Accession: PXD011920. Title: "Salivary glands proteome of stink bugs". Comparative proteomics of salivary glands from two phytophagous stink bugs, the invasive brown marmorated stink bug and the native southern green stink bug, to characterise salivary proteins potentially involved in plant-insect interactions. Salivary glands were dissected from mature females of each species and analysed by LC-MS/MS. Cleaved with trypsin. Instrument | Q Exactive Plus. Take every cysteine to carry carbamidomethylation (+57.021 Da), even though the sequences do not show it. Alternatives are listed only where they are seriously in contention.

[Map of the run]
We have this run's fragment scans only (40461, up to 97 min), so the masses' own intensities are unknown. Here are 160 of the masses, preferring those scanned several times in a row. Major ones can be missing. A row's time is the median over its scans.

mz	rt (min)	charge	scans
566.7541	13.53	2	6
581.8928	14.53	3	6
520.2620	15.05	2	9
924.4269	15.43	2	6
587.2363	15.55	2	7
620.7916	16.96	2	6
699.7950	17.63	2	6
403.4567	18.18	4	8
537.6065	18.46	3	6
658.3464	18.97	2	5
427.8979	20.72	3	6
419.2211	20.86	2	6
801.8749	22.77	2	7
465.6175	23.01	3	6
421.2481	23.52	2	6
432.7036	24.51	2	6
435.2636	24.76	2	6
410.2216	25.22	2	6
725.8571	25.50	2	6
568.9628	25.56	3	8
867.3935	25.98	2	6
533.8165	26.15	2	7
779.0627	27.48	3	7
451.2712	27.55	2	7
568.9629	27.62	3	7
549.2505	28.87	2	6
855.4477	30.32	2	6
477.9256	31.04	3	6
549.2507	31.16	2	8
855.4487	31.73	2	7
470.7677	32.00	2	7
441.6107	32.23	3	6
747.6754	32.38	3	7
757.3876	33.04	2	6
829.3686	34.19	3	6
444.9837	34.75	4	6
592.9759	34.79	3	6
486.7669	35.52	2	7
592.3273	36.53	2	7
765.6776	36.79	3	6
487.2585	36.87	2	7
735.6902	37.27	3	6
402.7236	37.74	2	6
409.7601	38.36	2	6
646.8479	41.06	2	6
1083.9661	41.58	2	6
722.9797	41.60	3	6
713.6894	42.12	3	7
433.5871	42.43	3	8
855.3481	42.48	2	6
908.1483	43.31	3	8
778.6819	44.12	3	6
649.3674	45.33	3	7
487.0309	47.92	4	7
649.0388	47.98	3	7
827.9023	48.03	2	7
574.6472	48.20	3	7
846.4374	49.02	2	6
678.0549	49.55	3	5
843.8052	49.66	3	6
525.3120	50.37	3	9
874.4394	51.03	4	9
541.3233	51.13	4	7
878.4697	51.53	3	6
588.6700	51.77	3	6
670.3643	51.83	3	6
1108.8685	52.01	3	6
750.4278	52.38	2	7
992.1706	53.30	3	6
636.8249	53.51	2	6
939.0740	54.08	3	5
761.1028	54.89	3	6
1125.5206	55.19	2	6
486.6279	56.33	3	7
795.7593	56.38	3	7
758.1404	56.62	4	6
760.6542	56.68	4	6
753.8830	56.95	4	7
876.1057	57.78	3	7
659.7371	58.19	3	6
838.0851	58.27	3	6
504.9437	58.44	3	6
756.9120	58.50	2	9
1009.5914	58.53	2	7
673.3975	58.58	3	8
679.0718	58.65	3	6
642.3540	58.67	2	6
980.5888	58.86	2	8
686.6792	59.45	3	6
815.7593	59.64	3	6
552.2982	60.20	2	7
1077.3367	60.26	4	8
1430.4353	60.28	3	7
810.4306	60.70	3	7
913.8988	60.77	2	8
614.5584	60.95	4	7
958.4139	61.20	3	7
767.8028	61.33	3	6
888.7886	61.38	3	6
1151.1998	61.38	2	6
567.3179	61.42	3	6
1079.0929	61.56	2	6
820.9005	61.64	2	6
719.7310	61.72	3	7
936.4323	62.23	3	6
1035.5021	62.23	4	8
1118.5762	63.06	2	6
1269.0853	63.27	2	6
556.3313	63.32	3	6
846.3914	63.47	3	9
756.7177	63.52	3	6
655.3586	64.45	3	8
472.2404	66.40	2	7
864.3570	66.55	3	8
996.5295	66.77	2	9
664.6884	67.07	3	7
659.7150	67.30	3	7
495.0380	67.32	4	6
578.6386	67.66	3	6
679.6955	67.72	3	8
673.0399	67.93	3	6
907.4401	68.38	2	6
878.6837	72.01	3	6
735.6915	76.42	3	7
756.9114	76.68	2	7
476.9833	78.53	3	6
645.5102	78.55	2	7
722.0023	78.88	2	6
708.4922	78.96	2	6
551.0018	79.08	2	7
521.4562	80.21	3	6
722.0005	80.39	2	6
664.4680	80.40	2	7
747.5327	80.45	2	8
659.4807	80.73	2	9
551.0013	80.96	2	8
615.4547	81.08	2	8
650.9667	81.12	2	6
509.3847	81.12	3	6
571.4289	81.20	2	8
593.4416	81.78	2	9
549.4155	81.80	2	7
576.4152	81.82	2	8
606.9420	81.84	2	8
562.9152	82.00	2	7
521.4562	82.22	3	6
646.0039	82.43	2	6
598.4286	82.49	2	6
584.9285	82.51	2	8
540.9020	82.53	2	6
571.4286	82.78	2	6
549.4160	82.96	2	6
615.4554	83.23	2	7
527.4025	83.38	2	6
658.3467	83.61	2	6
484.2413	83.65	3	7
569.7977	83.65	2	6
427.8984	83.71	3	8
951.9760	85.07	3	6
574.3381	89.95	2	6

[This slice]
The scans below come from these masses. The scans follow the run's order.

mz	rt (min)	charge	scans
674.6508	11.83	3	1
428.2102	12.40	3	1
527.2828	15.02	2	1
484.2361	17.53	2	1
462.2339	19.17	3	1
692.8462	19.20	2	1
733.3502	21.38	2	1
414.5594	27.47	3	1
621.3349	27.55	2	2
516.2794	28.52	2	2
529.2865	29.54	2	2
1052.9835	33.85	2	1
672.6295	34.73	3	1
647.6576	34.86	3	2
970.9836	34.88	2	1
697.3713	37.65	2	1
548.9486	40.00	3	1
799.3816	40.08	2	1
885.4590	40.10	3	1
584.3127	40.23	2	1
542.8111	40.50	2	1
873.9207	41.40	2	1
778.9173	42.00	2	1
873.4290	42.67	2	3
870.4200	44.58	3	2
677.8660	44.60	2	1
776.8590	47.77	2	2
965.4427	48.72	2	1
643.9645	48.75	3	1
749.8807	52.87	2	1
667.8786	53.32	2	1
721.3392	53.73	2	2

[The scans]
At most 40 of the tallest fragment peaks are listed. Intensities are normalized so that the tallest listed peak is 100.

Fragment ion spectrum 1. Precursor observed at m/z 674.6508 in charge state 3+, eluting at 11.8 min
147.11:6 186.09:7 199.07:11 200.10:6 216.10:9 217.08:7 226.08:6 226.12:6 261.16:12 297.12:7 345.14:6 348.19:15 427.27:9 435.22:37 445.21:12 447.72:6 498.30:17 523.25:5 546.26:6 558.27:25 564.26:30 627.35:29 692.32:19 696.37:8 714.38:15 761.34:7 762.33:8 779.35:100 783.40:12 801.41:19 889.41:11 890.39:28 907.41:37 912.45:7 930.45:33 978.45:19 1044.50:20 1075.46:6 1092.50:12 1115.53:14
Fragment ions:
y1	147.11
y2	261.16
y3	348.19
y4	435.22
y5	564.26
y6	692.32
y7	779.35
y8	907.41
y9	978.45
y10	1092.50
b4	427.27
b5	498.30
b6	627.35
b7	714.38
b8	801.41
b9	930.45
b10	1044.50
b11	1115.53
b11^2+	558.27
y5-18	546.26
y7-18	761.34
y7-17	762.33
y8-18	889.41
y8-17	890.39
y8-18^2+	445.21
y10-17	1075.46
b7-18	696.37
b8-18	783.40
b9-18	912.45
internal NA	186.09
internal ES-18	199.07
internal AQ	200.10
internal QS	216.10
internal ES	217.08
internal SQE	345.14
Likeliest peptide: KLNAAESSENAQSQESSNK - 99%

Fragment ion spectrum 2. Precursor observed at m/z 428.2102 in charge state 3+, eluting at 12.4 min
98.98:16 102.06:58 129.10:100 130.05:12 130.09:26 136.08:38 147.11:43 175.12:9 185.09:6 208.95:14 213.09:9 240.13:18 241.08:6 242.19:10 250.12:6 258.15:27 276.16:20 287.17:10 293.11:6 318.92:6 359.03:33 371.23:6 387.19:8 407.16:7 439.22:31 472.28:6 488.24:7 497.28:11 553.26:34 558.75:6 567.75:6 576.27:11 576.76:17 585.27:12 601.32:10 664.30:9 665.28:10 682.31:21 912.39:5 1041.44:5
Fragment ions:
y1	147.11
y2	276.16
y3	439.22
y4	553.26
y5	682.31
y7	912.39
y8	1041.44
y9^2+	585.27
b2	242.19
b3	371.23
b4	472.28
b5	601.32
y1-18	129.10
y1-17	130.09
y2-18	258.15
y5-18	664.30
y5-17	665.28
y9-18^2+	576.27
y9-17^2+	576.76
internal YE	293.11
internal ENY	407.16
internal KETE	488.24
imm. E	102.06
imm. Y	136.08
Likeliest peptide: LKETEENYEK - 99%

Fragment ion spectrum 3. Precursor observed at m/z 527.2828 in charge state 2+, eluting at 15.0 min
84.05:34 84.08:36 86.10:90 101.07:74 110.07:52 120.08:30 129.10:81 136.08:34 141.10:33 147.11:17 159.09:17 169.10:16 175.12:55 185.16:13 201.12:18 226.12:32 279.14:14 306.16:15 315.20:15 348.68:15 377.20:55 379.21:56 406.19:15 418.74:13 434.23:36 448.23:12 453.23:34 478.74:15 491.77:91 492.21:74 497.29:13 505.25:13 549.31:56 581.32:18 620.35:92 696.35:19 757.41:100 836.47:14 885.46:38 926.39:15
Fragment ions:
y1	175.12
y3	379.21
y5	549.31
y6	620.35
y7	757.41
y8	885.46
y9^2+	491.77
b2	169.10
b5	505.25
b3-18	279.14
a2	141.10
internal PQ	226.12
imm. Q-17	84.05
imm. Q	101.07
imm. H	110.07
imm. F	120.08
Likeliest peptide: APQHAAVGFR - 99%

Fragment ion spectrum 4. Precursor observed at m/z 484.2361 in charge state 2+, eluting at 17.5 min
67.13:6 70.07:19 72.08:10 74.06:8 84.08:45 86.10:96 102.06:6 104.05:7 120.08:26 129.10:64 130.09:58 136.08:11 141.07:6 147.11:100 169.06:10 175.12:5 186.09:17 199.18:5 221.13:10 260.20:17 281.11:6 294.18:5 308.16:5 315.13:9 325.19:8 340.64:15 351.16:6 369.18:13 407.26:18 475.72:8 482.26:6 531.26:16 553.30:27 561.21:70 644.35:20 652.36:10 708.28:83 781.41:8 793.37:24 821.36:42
Fragment ions:
y1	147.11
y2	260.20
y3	407.26
b4	561.21
b4^2+	281.11
b5	708.28
b6	821.36
y1-18	129.10
y1-17	130.09
a6	793.37
p-17^2+	475.72
imm. K-17	84.08
imm. L/I	86.10
imm. E	102.06
imm. F	120.08
Likeliest peptide: CREDFLK - 80%

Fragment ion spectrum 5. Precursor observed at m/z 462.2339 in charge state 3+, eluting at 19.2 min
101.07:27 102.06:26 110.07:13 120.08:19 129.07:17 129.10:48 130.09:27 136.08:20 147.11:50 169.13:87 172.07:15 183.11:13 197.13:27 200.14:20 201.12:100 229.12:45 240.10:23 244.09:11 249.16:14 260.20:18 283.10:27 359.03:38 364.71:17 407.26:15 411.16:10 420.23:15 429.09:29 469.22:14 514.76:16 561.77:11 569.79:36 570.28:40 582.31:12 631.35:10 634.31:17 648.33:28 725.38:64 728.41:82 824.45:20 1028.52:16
Fragment ions:
y1	147.11
y2	260.20
y3	407.26
y5	631.35
y6	728.41
y6^2+	364.71
y9	1028.52
y9^2+	514.76
b2	229.12
y1-18	129.10
y1-17	130.09
y7-18^2+	420.23
y10-18^2+	569.79
y10-17^2+	570.28
y11-18^2+	634.31
a2	201.12
internal GN	172.07
internal NE	244.09
internal PSHF	469.22
internal PSHFL	582.31
imm. Q	101.07
imm. E	102.06
imm. H	110.07
imm. F	120.08
Likeliest peptide: VEQGNEPSHFLK - 99%

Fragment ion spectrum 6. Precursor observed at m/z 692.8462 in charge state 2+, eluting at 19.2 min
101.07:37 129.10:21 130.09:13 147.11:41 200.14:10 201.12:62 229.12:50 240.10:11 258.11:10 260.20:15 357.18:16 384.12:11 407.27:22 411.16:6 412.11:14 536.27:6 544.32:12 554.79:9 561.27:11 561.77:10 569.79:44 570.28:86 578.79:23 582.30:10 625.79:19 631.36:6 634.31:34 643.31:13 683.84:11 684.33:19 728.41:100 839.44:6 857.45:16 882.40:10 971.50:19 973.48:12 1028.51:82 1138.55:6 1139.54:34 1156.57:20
The same neutral mass as scan 5, in a different charge state and at about the same time. The peaks in common include scan 5's b2, y1, y2, y3, y5, y6 and y9.
Fragment ions:
y1	147.11
y2	260.20
y3	407.27
y4	544.32
y5	631.36
y6	728.41
y7	857.45
y8	971.50
y9	1028.51
y10	1156.57
y10^2+	578.79
y11^2+	643.31
b2	229.12
b3	357.18
y1-18	129.10
y1-17	130.09
y7-18	839.44
y10-17	1139.54
y10-18^2+	569.79
y10-17^2+	570.28
y11-18^2+	634.31
a2	201.12
p-18^2+	683.84
p-17^2+	684.33
internal EQ-18	240.10
internal EQ	258.11
internal PSHFL	582.30
imm. Q	101.07
Likeliest peptide: VEQGNEPSHFLK - 99%

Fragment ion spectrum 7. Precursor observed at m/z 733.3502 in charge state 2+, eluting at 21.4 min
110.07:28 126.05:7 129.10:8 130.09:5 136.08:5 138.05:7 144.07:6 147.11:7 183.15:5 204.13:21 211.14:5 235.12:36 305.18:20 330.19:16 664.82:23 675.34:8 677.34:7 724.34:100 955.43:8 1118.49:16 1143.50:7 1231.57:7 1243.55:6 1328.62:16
Fragment ions:
y1	147.11
y2	204.13
y3	305.18
y7	677.34
y9	955.43
y10	1118.49
y11	1231.57
y12	1328.62
y12^2+	664.82
b2	235.12
y1-18	129.10
y1-17	130.09
b3-18	330.19
b10-18	1143.50
p-18^2+	724.34
internal PL-28	183.15
internal PL	211.14
imm. H	110.07
imm. Y	136.08
Likeliest peptide: HPLYYDGESVTGK - 99%

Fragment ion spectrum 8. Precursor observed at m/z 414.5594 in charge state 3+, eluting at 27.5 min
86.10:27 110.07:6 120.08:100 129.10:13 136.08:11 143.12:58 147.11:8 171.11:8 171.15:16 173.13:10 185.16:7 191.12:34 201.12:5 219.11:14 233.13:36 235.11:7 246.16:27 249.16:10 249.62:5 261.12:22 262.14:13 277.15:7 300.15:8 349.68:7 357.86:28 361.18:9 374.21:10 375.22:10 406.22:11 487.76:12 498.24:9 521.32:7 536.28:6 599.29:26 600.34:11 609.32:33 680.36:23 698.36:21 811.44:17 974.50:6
Fragment ions:
y2	246.16
y3	361.18
y4	498.24
y4^2+	249.62
y5	599.29
y5^2+	300.15
y6	698.36
y6^2+	349.68
y7	811.44
y7^2+	406.22
y8	974.50
y8^2+	487.76
y9^2+	536.28
y9^3+	357.86
b2	171.11
a2	143.12
internal VT-28	173.13
internal VT	201.12
internal PY-28	233.13
internal YL-28	249.16
internal PY	261.12
internal YL	277.15
internal IPY	374.21
imm. L/I	86.10
imm. H	110.07
imm. Y	136.08
Likeliest peptide: GIPYLVTHDAR - 99%

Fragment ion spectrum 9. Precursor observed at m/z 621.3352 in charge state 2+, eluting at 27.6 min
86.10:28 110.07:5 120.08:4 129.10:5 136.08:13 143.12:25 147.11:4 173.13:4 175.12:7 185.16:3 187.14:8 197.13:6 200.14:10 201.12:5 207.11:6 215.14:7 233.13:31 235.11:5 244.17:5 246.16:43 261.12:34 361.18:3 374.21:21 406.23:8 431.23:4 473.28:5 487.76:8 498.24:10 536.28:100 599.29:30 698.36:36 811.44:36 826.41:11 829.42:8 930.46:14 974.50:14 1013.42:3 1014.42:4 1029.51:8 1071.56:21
The same neutral mass as scan 8, at another charge and at about the same time. Recurring here: scan 8's y4, y5, y6, y7, y7^2+, y8, y8^2+ and y9^2+.
Fragment ions:
y1	175.12
y2	246.16
y3	361.18
y4	498.24
y5	599.29
y6	698.36
y7	811.44
y7^2+	406.23
y8	974.50
y8^2+	487.76
y9	1071.56
y9^2+	536.28
b4	431.23
a2	143.12
internal VT-28	173.13
internal VT	201.12
internal PY-28	233.13
internal PY	261.12
internal IPY	374.21
internal PYLV	473.28
imm. L/I	86.10
imm. H	110.07
imm. Y	136.08
Likeliest peptide: GIPYLVTHDAR - 99%

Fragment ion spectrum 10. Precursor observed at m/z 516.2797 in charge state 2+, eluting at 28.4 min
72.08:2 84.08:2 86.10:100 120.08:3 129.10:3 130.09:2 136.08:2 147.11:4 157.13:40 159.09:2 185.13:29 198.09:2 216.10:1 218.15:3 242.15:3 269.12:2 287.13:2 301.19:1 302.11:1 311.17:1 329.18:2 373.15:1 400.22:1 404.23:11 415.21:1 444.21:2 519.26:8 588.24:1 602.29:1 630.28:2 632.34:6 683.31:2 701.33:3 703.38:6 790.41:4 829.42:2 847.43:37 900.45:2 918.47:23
Fragment ions:
y1	147.11
y2	218.15
y3	404.23
y4	519.26
y5	632.34
y6	703.38
y7	790.41
y8	847.43
y9	918.47
b2	185.13
b3	242.15
b4	329.18
b5	400.22
y1-18	129.10
y1-17	130.09
y8-18	829.42
y8-18^2+	415.21
y9-18	900.45
b4-18	311.17
a2	157.13
a4	301.19
internal AGS-18	198.09
internal AGS	216.10
internal AGSA	287.13
internal DW	302.11
internal DWA	373.15
imm. K-17	84.08
imm. L/I	86.10
imm. W	159.09
Likeliest peptide: IAGSAIDWAK - 99%

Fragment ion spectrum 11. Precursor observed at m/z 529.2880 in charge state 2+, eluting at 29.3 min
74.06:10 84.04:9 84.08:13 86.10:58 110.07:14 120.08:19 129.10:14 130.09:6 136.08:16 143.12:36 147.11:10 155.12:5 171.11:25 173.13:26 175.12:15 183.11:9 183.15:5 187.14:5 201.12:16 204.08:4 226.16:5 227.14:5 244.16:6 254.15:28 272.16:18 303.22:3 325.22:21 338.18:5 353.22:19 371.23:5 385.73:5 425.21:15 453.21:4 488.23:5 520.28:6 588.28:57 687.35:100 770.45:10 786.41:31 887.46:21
Fragment ions:
y1	175.12
y2	338.18
y3	425.21
y4	588.28
y5	687.35
y6	786.41
y7	887.46
b2	171.11
b3	272.16
b4	371.23
b3-18	254.15
b4-18	353.22
a2	143.12
a3	244.16
p-18^2+	520.28
internal TV-28	173.13
internal TV-18	183.11
internal TV	201.12
imm. T	74.06
imm. L/I	86.10
imm. Y	136.08
Likeliest peptide: GLTVVYSYR - 99%

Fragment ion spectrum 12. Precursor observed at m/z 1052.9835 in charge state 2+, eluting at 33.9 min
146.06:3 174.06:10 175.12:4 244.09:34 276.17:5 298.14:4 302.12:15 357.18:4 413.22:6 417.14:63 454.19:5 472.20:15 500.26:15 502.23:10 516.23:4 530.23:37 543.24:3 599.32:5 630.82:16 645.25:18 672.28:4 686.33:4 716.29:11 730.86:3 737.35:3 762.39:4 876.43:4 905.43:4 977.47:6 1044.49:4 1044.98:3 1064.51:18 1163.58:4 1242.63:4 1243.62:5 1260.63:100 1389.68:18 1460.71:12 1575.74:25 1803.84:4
Fragment ions:
y1	175.12
y2	276.17
y3	413.22
y4	500.26
y5	599.32
y6	762.39
y7	876.43
y8	977.47
y9	1064.51
y10	1163.58
y11	1260.63
y11^2+	630.82
y12	1389.68
y13	1460.71
y13^2+	730.86
y14	1575.74
y16	1803.84
b1	174.06
b2	302.12
b3	417.14
b4	530.23
b5	645.25
b6	716.29
y11-18	1242.63
y12-18^2+	686.33
a1	146.06
a4	502.23
internal QD	244.09
internal AEP	298.14
internal QDI	357.18
internal QDID	472.20
Likeliest peptide: (+42.01)-MQDIDAEPVSTNYVSHTR - 99%

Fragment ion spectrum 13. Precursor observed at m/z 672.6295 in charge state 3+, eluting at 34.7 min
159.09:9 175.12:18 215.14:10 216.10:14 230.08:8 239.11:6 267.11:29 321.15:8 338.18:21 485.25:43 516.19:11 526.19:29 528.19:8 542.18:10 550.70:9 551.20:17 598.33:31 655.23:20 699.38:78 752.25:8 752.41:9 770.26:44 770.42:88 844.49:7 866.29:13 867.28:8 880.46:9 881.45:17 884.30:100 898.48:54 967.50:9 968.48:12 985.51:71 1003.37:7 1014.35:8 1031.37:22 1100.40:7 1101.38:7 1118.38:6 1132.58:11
Fragment ions:
y1	175.12
y2	338.18
y3	485.25
y4	598.33
y5	699.38
y6	770.42
y7	898.48
y8	985.51
y9	1132.58
b2	267.11
b5	526.19
b6	655.23
b7	770.26
b8	884.30
b9	1031.37
b9^2+	516.19
y2-17	321.15
y6-18	752.41
y7-18	880.46
y7-17	881.45
y8-18	967.50
y8-17	968.48
b7-18	752.25
b8-18	866.29
b8-17	867.28
b10-17	1101.38
b10-18^2+	550.70
a2	239.11
a9	1003.37
internal TL	215.14
internal SQ	216.10
internal DN	230.08
Likeliest peptide: HESGDEDNFSQATLFYR - 99%

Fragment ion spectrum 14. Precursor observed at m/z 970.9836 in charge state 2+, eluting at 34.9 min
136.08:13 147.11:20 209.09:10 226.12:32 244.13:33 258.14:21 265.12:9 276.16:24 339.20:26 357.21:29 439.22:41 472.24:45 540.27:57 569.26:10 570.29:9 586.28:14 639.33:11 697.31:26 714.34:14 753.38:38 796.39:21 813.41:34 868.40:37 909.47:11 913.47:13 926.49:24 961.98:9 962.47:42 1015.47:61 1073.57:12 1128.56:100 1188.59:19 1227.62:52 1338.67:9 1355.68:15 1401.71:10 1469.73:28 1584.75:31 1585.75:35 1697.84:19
Fragment ions:
y1	147.11
y2	276.16
y3	439.22
y4	540.27
y5	639.33
y6	753.38
y7	868.40
y8	1015.47
y9	1128.56
y10	1227.62
y11	1355.68
y12	1469.73
y13	1584.75
y14	1697.84
y15^2+	913.47
b2	244.13
b3	357.21
b4	472.24
b5	586.28
b6	714.34
b7	813.41
b8	926.49
b9	1073.57
b10	1188.59
b12	1401.71
y2-18	258.14
y11-17	1338.67
b2-18	226.12
b3-18	339.20
b5-17	569.26
b6-17	697.31
b7-17	796.39
b8-17	909.47
p-18^2+	961.98
p-17^2+	962.47
internal TY	265.12
imm. Y	136.08
y13 iso1	1585.75
Likeliest peptide: DKLDNQVLFDNVTYEK - 99%

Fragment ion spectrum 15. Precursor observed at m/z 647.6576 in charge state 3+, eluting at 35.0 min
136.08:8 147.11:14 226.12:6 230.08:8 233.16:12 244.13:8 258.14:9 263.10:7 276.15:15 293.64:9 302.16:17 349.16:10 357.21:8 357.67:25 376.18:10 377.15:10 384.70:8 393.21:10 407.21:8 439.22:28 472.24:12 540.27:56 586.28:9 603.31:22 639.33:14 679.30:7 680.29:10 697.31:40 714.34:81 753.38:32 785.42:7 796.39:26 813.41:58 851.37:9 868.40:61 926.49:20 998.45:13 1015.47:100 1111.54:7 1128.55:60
Same neutral mass as scan 14, in a different charge state and at about the same time. The peaks in common include scan 14's y2, y3, y4, y5, y6, y7, y8 and y9.
Fragment ions:
y1	147.11
y2	276.15
y3	439.22
y4	540.27
y5	639.33
y6	753.38
y7	868.40
y8	1015.47
y9	1128.55
b2	244.13
b3	357.21
b4	472.24
b5	586.28
b5^2+	293.64
b6	714.34
b6^2+	357.67
b7	813.41
b7^2+	407.21
b8	926.49
y2-18	258.14
y7-17	851.37
y8-17	998.45
y9-17	1111.54
b2-18	226.12
b6-17	697.31
b6-17^2+	349.16
b7-17	796.39
a7	785.42
internal DN	230.08
internal FD	263.10
internal LFD	376.18
internal FDN	377.15
imm. Y	136.08
Likeliest peptide: DKLDNQVLFDNVTYEK - 99%

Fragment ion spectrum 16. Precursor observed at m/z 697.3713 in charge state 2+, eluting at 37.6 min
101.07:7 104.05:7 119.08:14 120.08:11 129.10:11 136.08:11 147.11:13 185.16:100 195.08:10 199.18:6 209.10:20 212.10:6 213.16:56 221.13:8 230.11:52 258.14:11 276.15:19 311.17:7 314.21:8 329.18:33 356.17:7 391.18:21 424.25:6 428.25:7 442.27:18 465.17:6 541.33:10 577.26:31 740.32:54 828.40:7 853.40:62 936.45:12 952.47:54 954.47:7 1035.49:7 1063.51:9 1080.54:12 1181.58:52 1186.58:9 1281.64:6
Fragment ions:
y1	147.11
y2	276.15
y3	391.18
y4	577.26
y5	740.32
y6	853.40
y7	952.47
y8	1080.54
y9	1181.58
b2	213.16
b3	314.21
b4	442.27
b5	541.33
y1-18	129.10
y2-18	258.14
y8-17	1063.51
b4-18	424.25
a2	185.16
internal TQ-18	212.10
internal TQ	230.11
internal VTQ-18	311.17
internal VTQ	329.18
internal VTQV	428.25
internal YWD	465.17
imm. Q	101.07
imm. Y	136.08
Likeliest peptide: IVTQVIYWDEK - 99%

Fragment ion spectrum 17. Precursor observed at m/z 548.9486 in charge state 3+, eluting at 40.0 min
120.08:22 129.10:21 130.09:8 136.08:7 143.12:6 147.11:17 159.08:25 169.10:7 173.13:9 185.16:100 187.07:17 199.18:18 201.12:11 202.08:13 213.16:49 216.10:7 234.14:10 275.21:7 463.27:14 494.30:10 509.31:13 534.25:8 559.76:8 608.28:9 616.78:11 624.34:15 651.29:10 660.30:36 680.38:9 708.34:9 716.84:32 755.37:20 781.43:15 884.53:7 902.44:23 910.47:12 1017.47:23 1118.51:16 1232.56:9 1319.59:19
Fragment ions:
y1	147.11
y2	275.21
y4	509.31
y5	624.34
y6	755.37
y7	902.44
y8	1017.47
y9	1118.51
y9^2+	559.76
y10	1232.56
y10^2+	616.78
y11	1319.59
y11^2+	660.30
y12^2+	716.84
b2	213.16
y1-18	129.10
y1-17	130.09
y11-18^2+	651.29
a2	185.16
internal IS-28	173.13
internal IS	201.12
internal SN	202.08
internal NT	216.10
imm. F	120.08
Likeliest peptide: VLISNTDFMDSFKK - 99%

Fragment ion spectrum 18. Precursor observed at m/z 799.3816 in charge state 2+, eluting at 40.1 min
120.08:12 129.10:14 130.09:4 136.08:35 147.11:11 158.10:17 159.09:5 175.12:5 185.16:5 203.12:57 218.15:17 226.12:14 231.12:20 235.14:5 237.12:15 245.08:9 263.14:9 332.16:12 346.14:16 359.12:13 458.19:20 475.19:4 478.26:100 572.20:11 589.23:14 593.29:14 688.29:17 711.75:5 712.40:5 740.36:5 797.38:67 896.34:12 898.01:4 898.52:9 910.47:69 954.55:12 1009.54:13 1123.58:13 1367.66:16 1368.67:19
Fragment ions:
y1	147.11
y2	218.15
y4	478.26
y5	593.29
y6	740.36
y7	797.38
y8	910.47
y9	1009.54
y10	1123.58
y12	1367.66
b2	231.12
b3	346.14
b4	475.19
b5	589.23
b6	688.29
y1-18	129.10
y1-17	130.09
b5-17	572.20
a2	203.12
internal DE	245.08
internal PYA	332.16
internal DEN	359.12
internal VDEN	458.19
imm. F	120.08
imm. Y	136.08
y12 iso1	1368.67
Likeliest peptide: MVDENVIGFDPYAK - 99%

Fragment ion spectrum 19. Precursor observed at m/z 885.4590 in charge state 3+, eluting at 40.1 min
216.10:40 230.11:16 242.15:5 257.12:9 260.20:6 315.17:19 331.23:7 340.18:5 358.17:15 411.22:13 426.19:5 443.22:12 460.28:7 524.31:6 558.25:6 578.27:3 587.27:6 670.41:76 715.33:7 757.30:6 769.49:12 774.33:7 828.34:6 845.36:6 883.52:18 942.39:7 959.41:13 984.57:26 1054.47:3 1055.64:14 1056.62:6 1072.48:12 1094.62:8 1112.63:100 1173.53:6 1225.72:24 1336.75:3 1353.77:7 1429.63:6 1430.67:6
Fragment ions: none made
Likeliest peptide: unassigned

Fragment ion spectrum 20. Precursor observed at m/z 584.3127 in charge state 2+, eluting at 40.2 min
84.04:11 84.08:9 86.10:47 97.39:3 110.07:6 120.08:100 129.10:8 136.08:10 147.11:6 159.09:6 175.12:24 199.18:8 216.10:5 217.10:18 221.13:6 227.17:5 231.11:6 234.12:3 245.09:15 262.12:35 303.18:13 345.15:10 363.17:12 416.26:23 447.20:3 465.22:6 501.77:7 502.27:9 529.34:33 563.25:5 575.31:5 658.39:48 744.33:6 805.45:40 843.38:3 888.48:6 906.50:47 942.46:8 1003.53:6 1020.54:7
Fragment ions:
y1	175.12
y2	303.18
y3	416.26
y4	529.34
y5	658.39
y6	805.45
y7	906.50
y8	1020.54
b2	262.12
b3	363.17
y7-18	888.48
y8-17	1003.53
y8-18^2+	501.77
b2-17	245.09
b3-18	345.15
a2	234.12
p-18^2+	575.31
internal IL-28	199.18
internal NT	216.10
internal IL	227.17
imm. E-18	84.04
imm. L/I	86.10
imm. F	120.08
y8-18^2+ iso1	502.27
Likeliest peptide: FNTFEILQR - 99%

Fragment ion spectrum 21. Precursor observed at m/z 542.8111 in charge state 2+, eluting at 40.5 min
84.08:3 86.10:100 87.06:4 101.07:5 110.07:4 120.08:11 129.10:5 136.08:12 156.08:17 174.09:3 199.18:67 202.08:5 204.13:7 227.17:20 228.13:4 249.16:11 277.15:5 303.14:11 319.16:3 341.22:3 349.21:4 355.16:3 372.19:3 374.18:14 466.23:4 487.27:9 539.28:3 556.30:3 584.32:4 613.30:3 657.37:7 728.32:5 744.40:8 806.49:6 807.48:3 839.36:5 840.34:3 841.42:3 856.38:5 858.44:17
Fragment ions:
y1	156.08
y2	303.14
y3	374.18
y4	487.27
y6	657.37
y7	744.40
y8	858.44
b2	227.17
b3	341.22
y8-17	841.42
a2	199.18
internal NS-28	174.09
internal NS	202.08
internal LN	228.13
internal LNSG	372.19
imm. L/I	86.10
imm. N	87.06
imm. H	110.07
imm. F	120.08
Likeliest peptide: LLNSGLIAFH - 99%

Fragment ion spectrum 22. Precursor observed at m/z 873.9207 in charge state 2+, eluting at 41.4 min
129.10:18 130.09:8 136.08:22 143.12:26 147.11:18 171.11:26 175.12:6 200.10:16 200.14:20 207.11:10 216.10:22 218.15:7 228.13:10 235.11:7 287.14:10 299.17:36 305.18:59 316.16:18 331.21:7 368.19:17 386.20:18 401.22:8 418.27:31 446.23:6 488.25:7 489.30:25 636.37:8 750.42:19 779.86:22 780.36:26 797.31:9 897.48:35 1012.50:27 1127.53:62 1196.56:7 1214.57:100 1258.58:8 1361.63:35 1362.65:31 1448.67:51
Fragment ions:
y1	147.11
y2	218.15
y3	305.18
y4	418.27
y5	489.30
y6	636.37
y7	750.42
y8	897.48
y9	1012.50
y10	1127.53
y11	1214.57
y12	1361.63
y13	1448.67
b2	171.11
b3	299.17
b4	386.20
y1-18	129.10
y1-17	130.09
y2-18	200.14
y11-18	1196.56
y14-18^2+	779.86
y14-17^2+	780.36
b4-18	368.19
a2	143.12
internal AQ	200.10
internal SF-28	207.11
internal QS	216.10
internal SF	235.11
internal AQS	287.14
Likeliest peptide: VAQSFSN(+0.98)DFNFAISAK - 99%

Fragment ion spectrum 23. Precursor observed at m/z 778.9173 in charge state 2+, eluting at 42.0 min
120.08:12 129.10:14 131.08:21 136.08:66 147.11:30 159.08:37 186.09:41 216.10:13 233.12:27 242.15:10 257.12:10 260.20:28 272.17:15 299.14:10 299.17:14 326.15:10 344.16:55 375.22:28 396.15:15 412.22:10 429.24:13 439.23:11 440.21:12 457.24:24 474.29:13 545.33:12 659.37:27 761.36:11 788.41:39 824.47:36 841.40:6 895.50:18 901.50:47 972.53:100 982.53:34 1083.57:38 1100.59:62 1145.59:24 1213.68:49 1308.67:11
Fragment ions:
y1	147.11
y2	260.20
y3	375.22
y4	474.29
y5	545.33
y6	659.37
y7	788.41
y8	901.50
y9	972.53
y10	1100.59
y11	1213.68
b2	159.08
b3	216.10
b4	344.16
b5	457.24
y1-18	129.10
y10-17	1083.57
b4-18	326.15
b5-18	439.23
b5-17	440.21
a2	131.08
a5	429.24
internal GQ	186.09
internal QL	242.15
internal AGQ	257.12
internal GQL	299.17
Likeliest peptide: SAGQLQALENAVDIK - 99%

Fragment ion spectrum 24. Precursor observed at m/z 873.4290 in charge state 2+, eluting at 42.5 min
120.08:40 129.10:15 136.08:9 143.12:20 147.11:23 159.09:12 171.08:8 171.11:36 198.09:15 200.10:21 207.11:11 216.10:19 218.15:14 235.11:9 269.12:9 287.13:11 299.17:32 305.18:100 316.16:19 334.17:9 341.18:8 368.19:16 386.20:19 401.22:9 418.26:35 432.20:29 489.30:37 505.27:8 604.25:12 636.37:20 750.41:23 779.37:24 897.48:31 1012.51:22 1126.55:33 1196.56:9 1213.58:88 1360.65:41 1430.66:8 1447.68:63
Compared with scan 22, the neutral mass is about 0.98 Da lighter. The peaks in common include scan 22's y2, y3, y4, y5, y6, y7, y8 and y9. Moved by the same mass: scan 22's y10 to 1126.55, y11 to 1213.58, y12 to 1360.65, y13 to 1447.68.
Fragment ions:
y1	147.11
y2	218.15
y3	305.18
y4	418.26
y5	489.30
y6	636.37
y7	750.41
y8	897.48
y9	1012.51
y10	1126.55
y11	1213.58
y12	1360.65
y13	1447.68
b2	171.11
b3	299.17
b4	386.20
y1-18	129.10
y11-17	1196.56
y13-17	1430.66
y14-18^2+	779.37
b4-18	368.19
a2	143.12
internal QS-18	198.09
internal AQ	200.10
internal SF-28	207.11
internal QS	216.10
internal SF	235.11
internal AQS-18	269.12
internal AQS	287.13
imm. F	120.08
Likeliest peptide: VAQSFSNDFNFAISAK - 99%

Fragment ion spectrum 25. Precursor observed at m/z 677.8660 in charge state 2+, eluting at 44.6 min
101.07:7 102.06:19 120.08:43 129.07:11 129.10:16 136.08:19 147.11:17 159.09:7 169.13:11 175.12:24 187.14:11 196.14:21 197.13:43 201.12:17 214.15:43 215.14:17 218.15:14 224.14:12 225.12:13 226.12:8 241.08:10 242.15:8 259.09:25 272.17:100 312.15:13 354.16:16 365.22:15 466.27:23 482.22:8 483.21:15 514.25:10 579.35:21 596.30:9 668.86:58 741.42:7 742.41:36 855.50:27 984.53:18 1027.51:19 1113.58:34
Fragment ions:
y1	147.11
y2	218.15
y3	365.22
y4	466.27
y5	579.35
y6	742.41
y7	855.50
y8	984.53
y9	1113.58
b2	242.15
y1-18	129.10
y2-17	201.12
b2-18	224.14
b2-17	225.12
b3-17	354.16
b4-18	482.22
b4-17	483.21
b5-17	596.30
a1	101.07
a2	214.15
p-18^2+	668.86
internal LT-28	187.14
internal LT-18	197.13
internal LT	215.14
internal EE-18	241.08
internal EE	259.09
imm. E	102.06
imm. F	120.08
imm. Y	136.08
Likeliest peptide: QIEELYLTFAK - 99%

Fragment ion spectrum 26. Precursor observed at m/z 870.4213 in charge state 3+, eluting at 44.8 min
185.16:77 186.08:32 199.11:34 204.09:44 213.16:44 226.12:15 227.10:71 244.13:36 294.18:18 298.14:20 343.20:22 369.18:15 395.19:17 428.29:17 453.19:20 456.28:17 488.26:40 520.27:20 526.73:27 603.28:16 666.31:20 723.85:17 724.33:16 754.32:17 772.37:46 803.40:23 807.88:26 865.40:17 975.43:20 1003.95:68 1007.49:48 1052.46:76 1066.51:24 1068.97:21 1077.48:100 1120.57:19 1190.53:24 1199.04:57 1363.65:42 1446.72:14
Fragment ions:
y8	1052.46
y8^2+	526.73
y12^2+	723.85
y13^2+	772.37
b10	1066.51
y11-18^2+	666.31
b4-18	369.18
Likeliest peptide: SGEIEPQPEVPPPTVPMDYNWAR - 60%

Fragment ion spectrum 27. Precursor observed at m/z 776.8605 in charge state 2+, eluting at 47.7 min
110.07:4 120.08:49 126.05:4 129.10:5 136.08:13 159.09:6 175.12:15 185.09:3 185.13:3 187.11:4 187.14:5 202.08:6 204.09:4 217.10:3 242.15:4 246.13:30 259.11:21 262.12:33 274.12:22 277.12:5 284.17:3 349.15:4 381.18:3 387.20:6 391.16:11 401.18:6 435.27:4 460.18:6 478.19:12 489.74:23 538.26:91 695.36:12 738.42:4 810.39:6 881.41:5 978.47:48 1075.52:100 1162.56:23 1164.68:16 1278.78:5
Fragment ions:
y1	175.12
y3	435.27
y5	695.36
y6	810.39
y8	978.47
y8^2+	489.74
y9	1075.52
y9^2+	538.26
y10	1162.56
b2	277.12
b3	391.16
b4	478.19
b2-18	259.11
b4-18	460.18
internal SP	185.09
internal NS	202.08
internal FN	262.12
internal FNS	349.15
internal PPAD	381.18
imm. F	120.08
Likeliest peptide: (+42.01)-SFNSPPADEMFLR - 99%

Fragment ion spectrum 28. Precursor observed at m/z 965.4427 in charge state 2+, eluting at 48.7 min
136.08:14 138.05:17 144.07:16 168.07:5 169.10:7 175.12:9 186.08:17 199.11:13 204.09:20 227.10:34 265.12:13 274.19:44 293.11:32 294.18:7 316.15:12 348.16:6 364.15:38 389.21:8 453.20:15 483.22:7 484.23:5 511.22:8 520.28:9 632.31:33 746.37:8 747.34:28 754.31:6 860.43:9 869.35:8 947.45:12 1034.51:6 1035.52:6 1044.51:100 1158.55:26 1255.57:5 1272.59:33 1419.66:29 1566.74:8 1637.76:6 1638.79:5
Fragment ions:
y1	175.12
y2	274.19
y3	389.21
y5	632.31
y6	747.34
y7	860.43
y8	947.45
y9	1044.51
y10	1158.55
y11	1272.59
y12	1419.66
y13	1566.74
y14	1637.76
b2	293.11
b3	364.15
b4	511.22
y11-17	1255.57
b6-18	754.31
b7-17	869.35
a2	265.12
a4	483.22
internal SID	316.15
internal EAF	348.16
imm. Y	136.08
Likeliest peptide: YEAFFNNPSIDGWDVR - 99%

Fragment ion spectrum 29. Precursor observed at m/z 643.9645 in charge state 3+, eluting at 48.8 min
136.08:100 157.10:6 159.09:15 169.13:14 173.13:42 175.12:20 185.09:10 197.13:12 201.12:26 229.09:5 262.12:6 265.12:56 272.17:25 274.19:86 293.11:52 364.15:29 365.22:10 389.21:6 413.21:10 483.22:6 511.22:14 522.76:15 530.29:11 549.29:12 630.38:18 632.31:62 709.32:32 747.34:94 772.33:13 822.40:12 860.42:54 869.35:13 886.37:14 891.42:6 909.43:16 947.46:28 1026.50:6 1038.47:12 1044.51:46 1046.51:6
Same neutral mass as scan 28, in a different charge state and at about the same time. Recurring here: that scan's y1, y2, y3, y5, y6, y7, y8 and y9.
Fragment ions:
y1	175.12
y2	274.19
y3	389.21
y5	632.31
y6	747.34
y7	860.42
y8	947.46
y9	1044.51
y9^2+	522.76
b2	293.11
b3	364.15
b4	511.22
b6	772.33
b7	886.37
y9-18	1026.50
b7-17	869.35
a2	265.12
a4	483.22
internal PS-28	157.10
internal SI-28	173.13
internal PS	185.09
internal SI	201.12
internal NN	229.09
internal FN	262.12
imm. Y	136.08
imm. W	159.09
Likeliest peptide: YEAFFNNPSIDGWDVR - 99%

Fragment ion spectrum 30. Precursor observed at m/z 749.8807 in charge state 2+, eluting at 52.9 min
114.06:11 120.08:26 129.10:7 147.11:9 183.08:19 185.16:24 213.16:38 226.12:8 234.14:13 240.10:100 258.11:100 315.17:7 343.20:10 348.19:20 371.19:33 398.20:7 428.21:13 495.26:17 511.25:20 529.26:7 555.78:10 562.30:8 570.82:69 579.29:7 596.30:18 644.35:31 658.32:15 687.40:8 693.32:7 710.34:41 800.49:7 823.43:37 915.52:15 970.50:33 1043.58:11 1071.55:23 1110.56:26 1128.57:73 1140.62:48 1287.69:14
Fragment ions:
y1	147.11
y2	234.14
y3	348.19
y4	495.26
y5	596.30
y6	710.34
y7	823.43
y8	970.50
y9	1071.55
y10	1128.57
b1	114.06
b3	258.11
b4	371.19
b5	428.21
b6	529.26
y1-18	129.10
y6-17	693.32
y10-18	1110.56
y10-18^2+	555.78
b2-18	183.08
b3-18	240.10
b6-18	511.25
b7-18	658.32
a4	343.20
internal SGLG	315.17
imm. F	120.08
Likeliest peptide: (+42.01)-ASGLGTFINTFNSK - 99%
Likely interfering peptide: LVFPQDLLEQGLK (2+), giving b2 213.16, y6 687.40, y7 800.49, y8 915.52, y9 1043.58, y10 1140.62, y11 1287.69

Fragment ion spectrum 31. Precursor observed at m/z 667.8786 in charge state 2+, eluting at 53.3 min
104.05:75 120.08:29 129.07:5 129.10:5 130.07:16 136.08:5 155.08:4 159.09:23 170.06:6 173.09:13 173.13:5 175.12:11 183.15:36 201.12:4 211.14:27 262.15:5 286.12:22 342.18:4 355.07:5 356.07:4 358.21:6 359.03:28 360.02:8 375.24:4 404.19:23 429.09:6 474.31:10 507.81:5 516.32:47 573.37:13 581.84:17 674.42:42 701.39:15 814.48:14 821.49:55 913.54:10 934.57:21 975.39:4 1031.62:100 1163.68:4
Fragment ions:
y1	175.12
y2	262.15
y3	375.24
y4	474.31
y5	573.37
y6	674.42
y7	821.49
y8	934.57
y9	1031.62
y9^2+	516.32
y10^2+	581.84
b2	173.09
y3-17	358.21
b2-18	155.08
b3-18	286.12
internal TV-28	173.13
internal PL-28	183.15
internal TV	201.12
internal PL	211.14
internal MPL	342.18
imm. M	104.05
imm. F	120.08
Likeliest peptide: ATMPLFTVVLSR - 99%

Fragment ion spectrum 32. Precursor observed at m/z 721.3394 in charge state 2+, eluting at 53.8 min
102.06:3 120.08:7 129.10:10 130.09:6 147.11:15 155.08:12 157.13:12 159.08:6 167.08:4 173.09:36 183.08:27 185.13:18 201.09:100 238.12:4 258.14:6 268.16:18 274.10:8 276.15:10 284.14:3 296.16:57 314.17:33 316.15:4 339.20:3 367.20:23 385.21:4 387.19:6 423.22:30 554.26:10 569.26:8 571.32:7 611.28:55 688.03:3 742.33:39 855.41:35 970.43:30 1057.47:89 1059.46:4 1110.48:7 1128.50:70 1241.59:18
Fragment ions:
y1	147.11
y2	276.15
y3	423.22
y4	554.26
y5	611.28
y6	742.33
y7	855.41
y8	970.43
y9	1057.47
y10	1128.50
y11	1241.59
b2	201.09
b3	314.17
b4	385.21
y1-18	129.10
y1-17	130.09
y2-18	258.14
y10-18	1110.48
b2-18	183.08
b3-18	296.16
b4-18	367.20
b6-18	569.26
a1	102.06
a2	173.09
internal AL-28	157.13
internal AS	159.08
internal AL	185.13
internal ASD	274.10
internal SDL	316.15
internal LASD	387.19
imm. F	120.08
Likeliest peptide: EALASDLMGMFEK - 99%

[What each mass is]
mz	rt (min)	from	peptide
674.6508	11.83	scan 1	KLNAAESSENAQSQESSNK
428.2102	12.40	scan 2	LKETEENYEK
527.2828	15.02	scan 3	APQHAAVGFR
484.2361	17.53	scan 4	CREDFLK (uncertain)
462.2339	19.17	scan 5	VEQGNEPSHFLK
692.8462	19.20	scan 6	VEQGNEPSHFLK
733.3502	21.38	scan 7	HPLYYDGESVTGK
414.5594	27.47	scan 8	GIPYLVTHDAR
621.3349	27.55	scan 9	GIPYLVTHDAR
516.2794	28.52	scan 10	IAGSAIDWAK
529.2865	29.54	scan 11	GLTVVYSYR
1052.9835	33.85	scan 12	(+42.01)-MQDIDAEPVSTNYVSHTR
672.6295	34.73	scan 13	HESGDEDNFSQATLFYR
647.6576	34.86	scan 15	DKLDNQVLFDNVTYEK
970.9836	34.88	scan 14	DKLDNQVLFDNVTYEK
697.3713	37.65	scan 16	IVTQVIYWDEK
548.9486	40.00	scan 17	VLISNTDFMDSFKK
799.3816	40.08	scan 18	MVDENVIGFDPYAK
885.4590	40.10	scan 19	not assigned
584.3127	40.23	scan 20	FNTFEILQR
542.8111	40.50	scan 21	LLNSGLIAFH
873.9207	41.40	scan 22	VAQSFSN(+0.98)DFNFAISAK
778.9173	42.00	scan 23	SAGQLQALENAVDIK
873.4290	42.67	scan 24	VAQSFSNDFNFAISAK
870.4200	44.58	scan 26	SGEIEPQPEVPPPTVPMDYNWAR (uncertain)
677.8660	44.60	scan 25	QIEELYLTFAK
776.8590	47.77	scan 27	(+42.01)-SFNSPPADEMFLR
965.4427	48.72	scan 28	YEAFFNNPSIDGWDVR
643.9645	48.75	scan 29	YEAFFNNPSIDGWDVR
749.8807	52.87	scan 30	(+42.01)-ASGLGTFINTFNSK
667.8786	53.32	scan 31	ATMPLFTVVLSR
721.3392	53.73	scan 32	EALASDLMGMFEK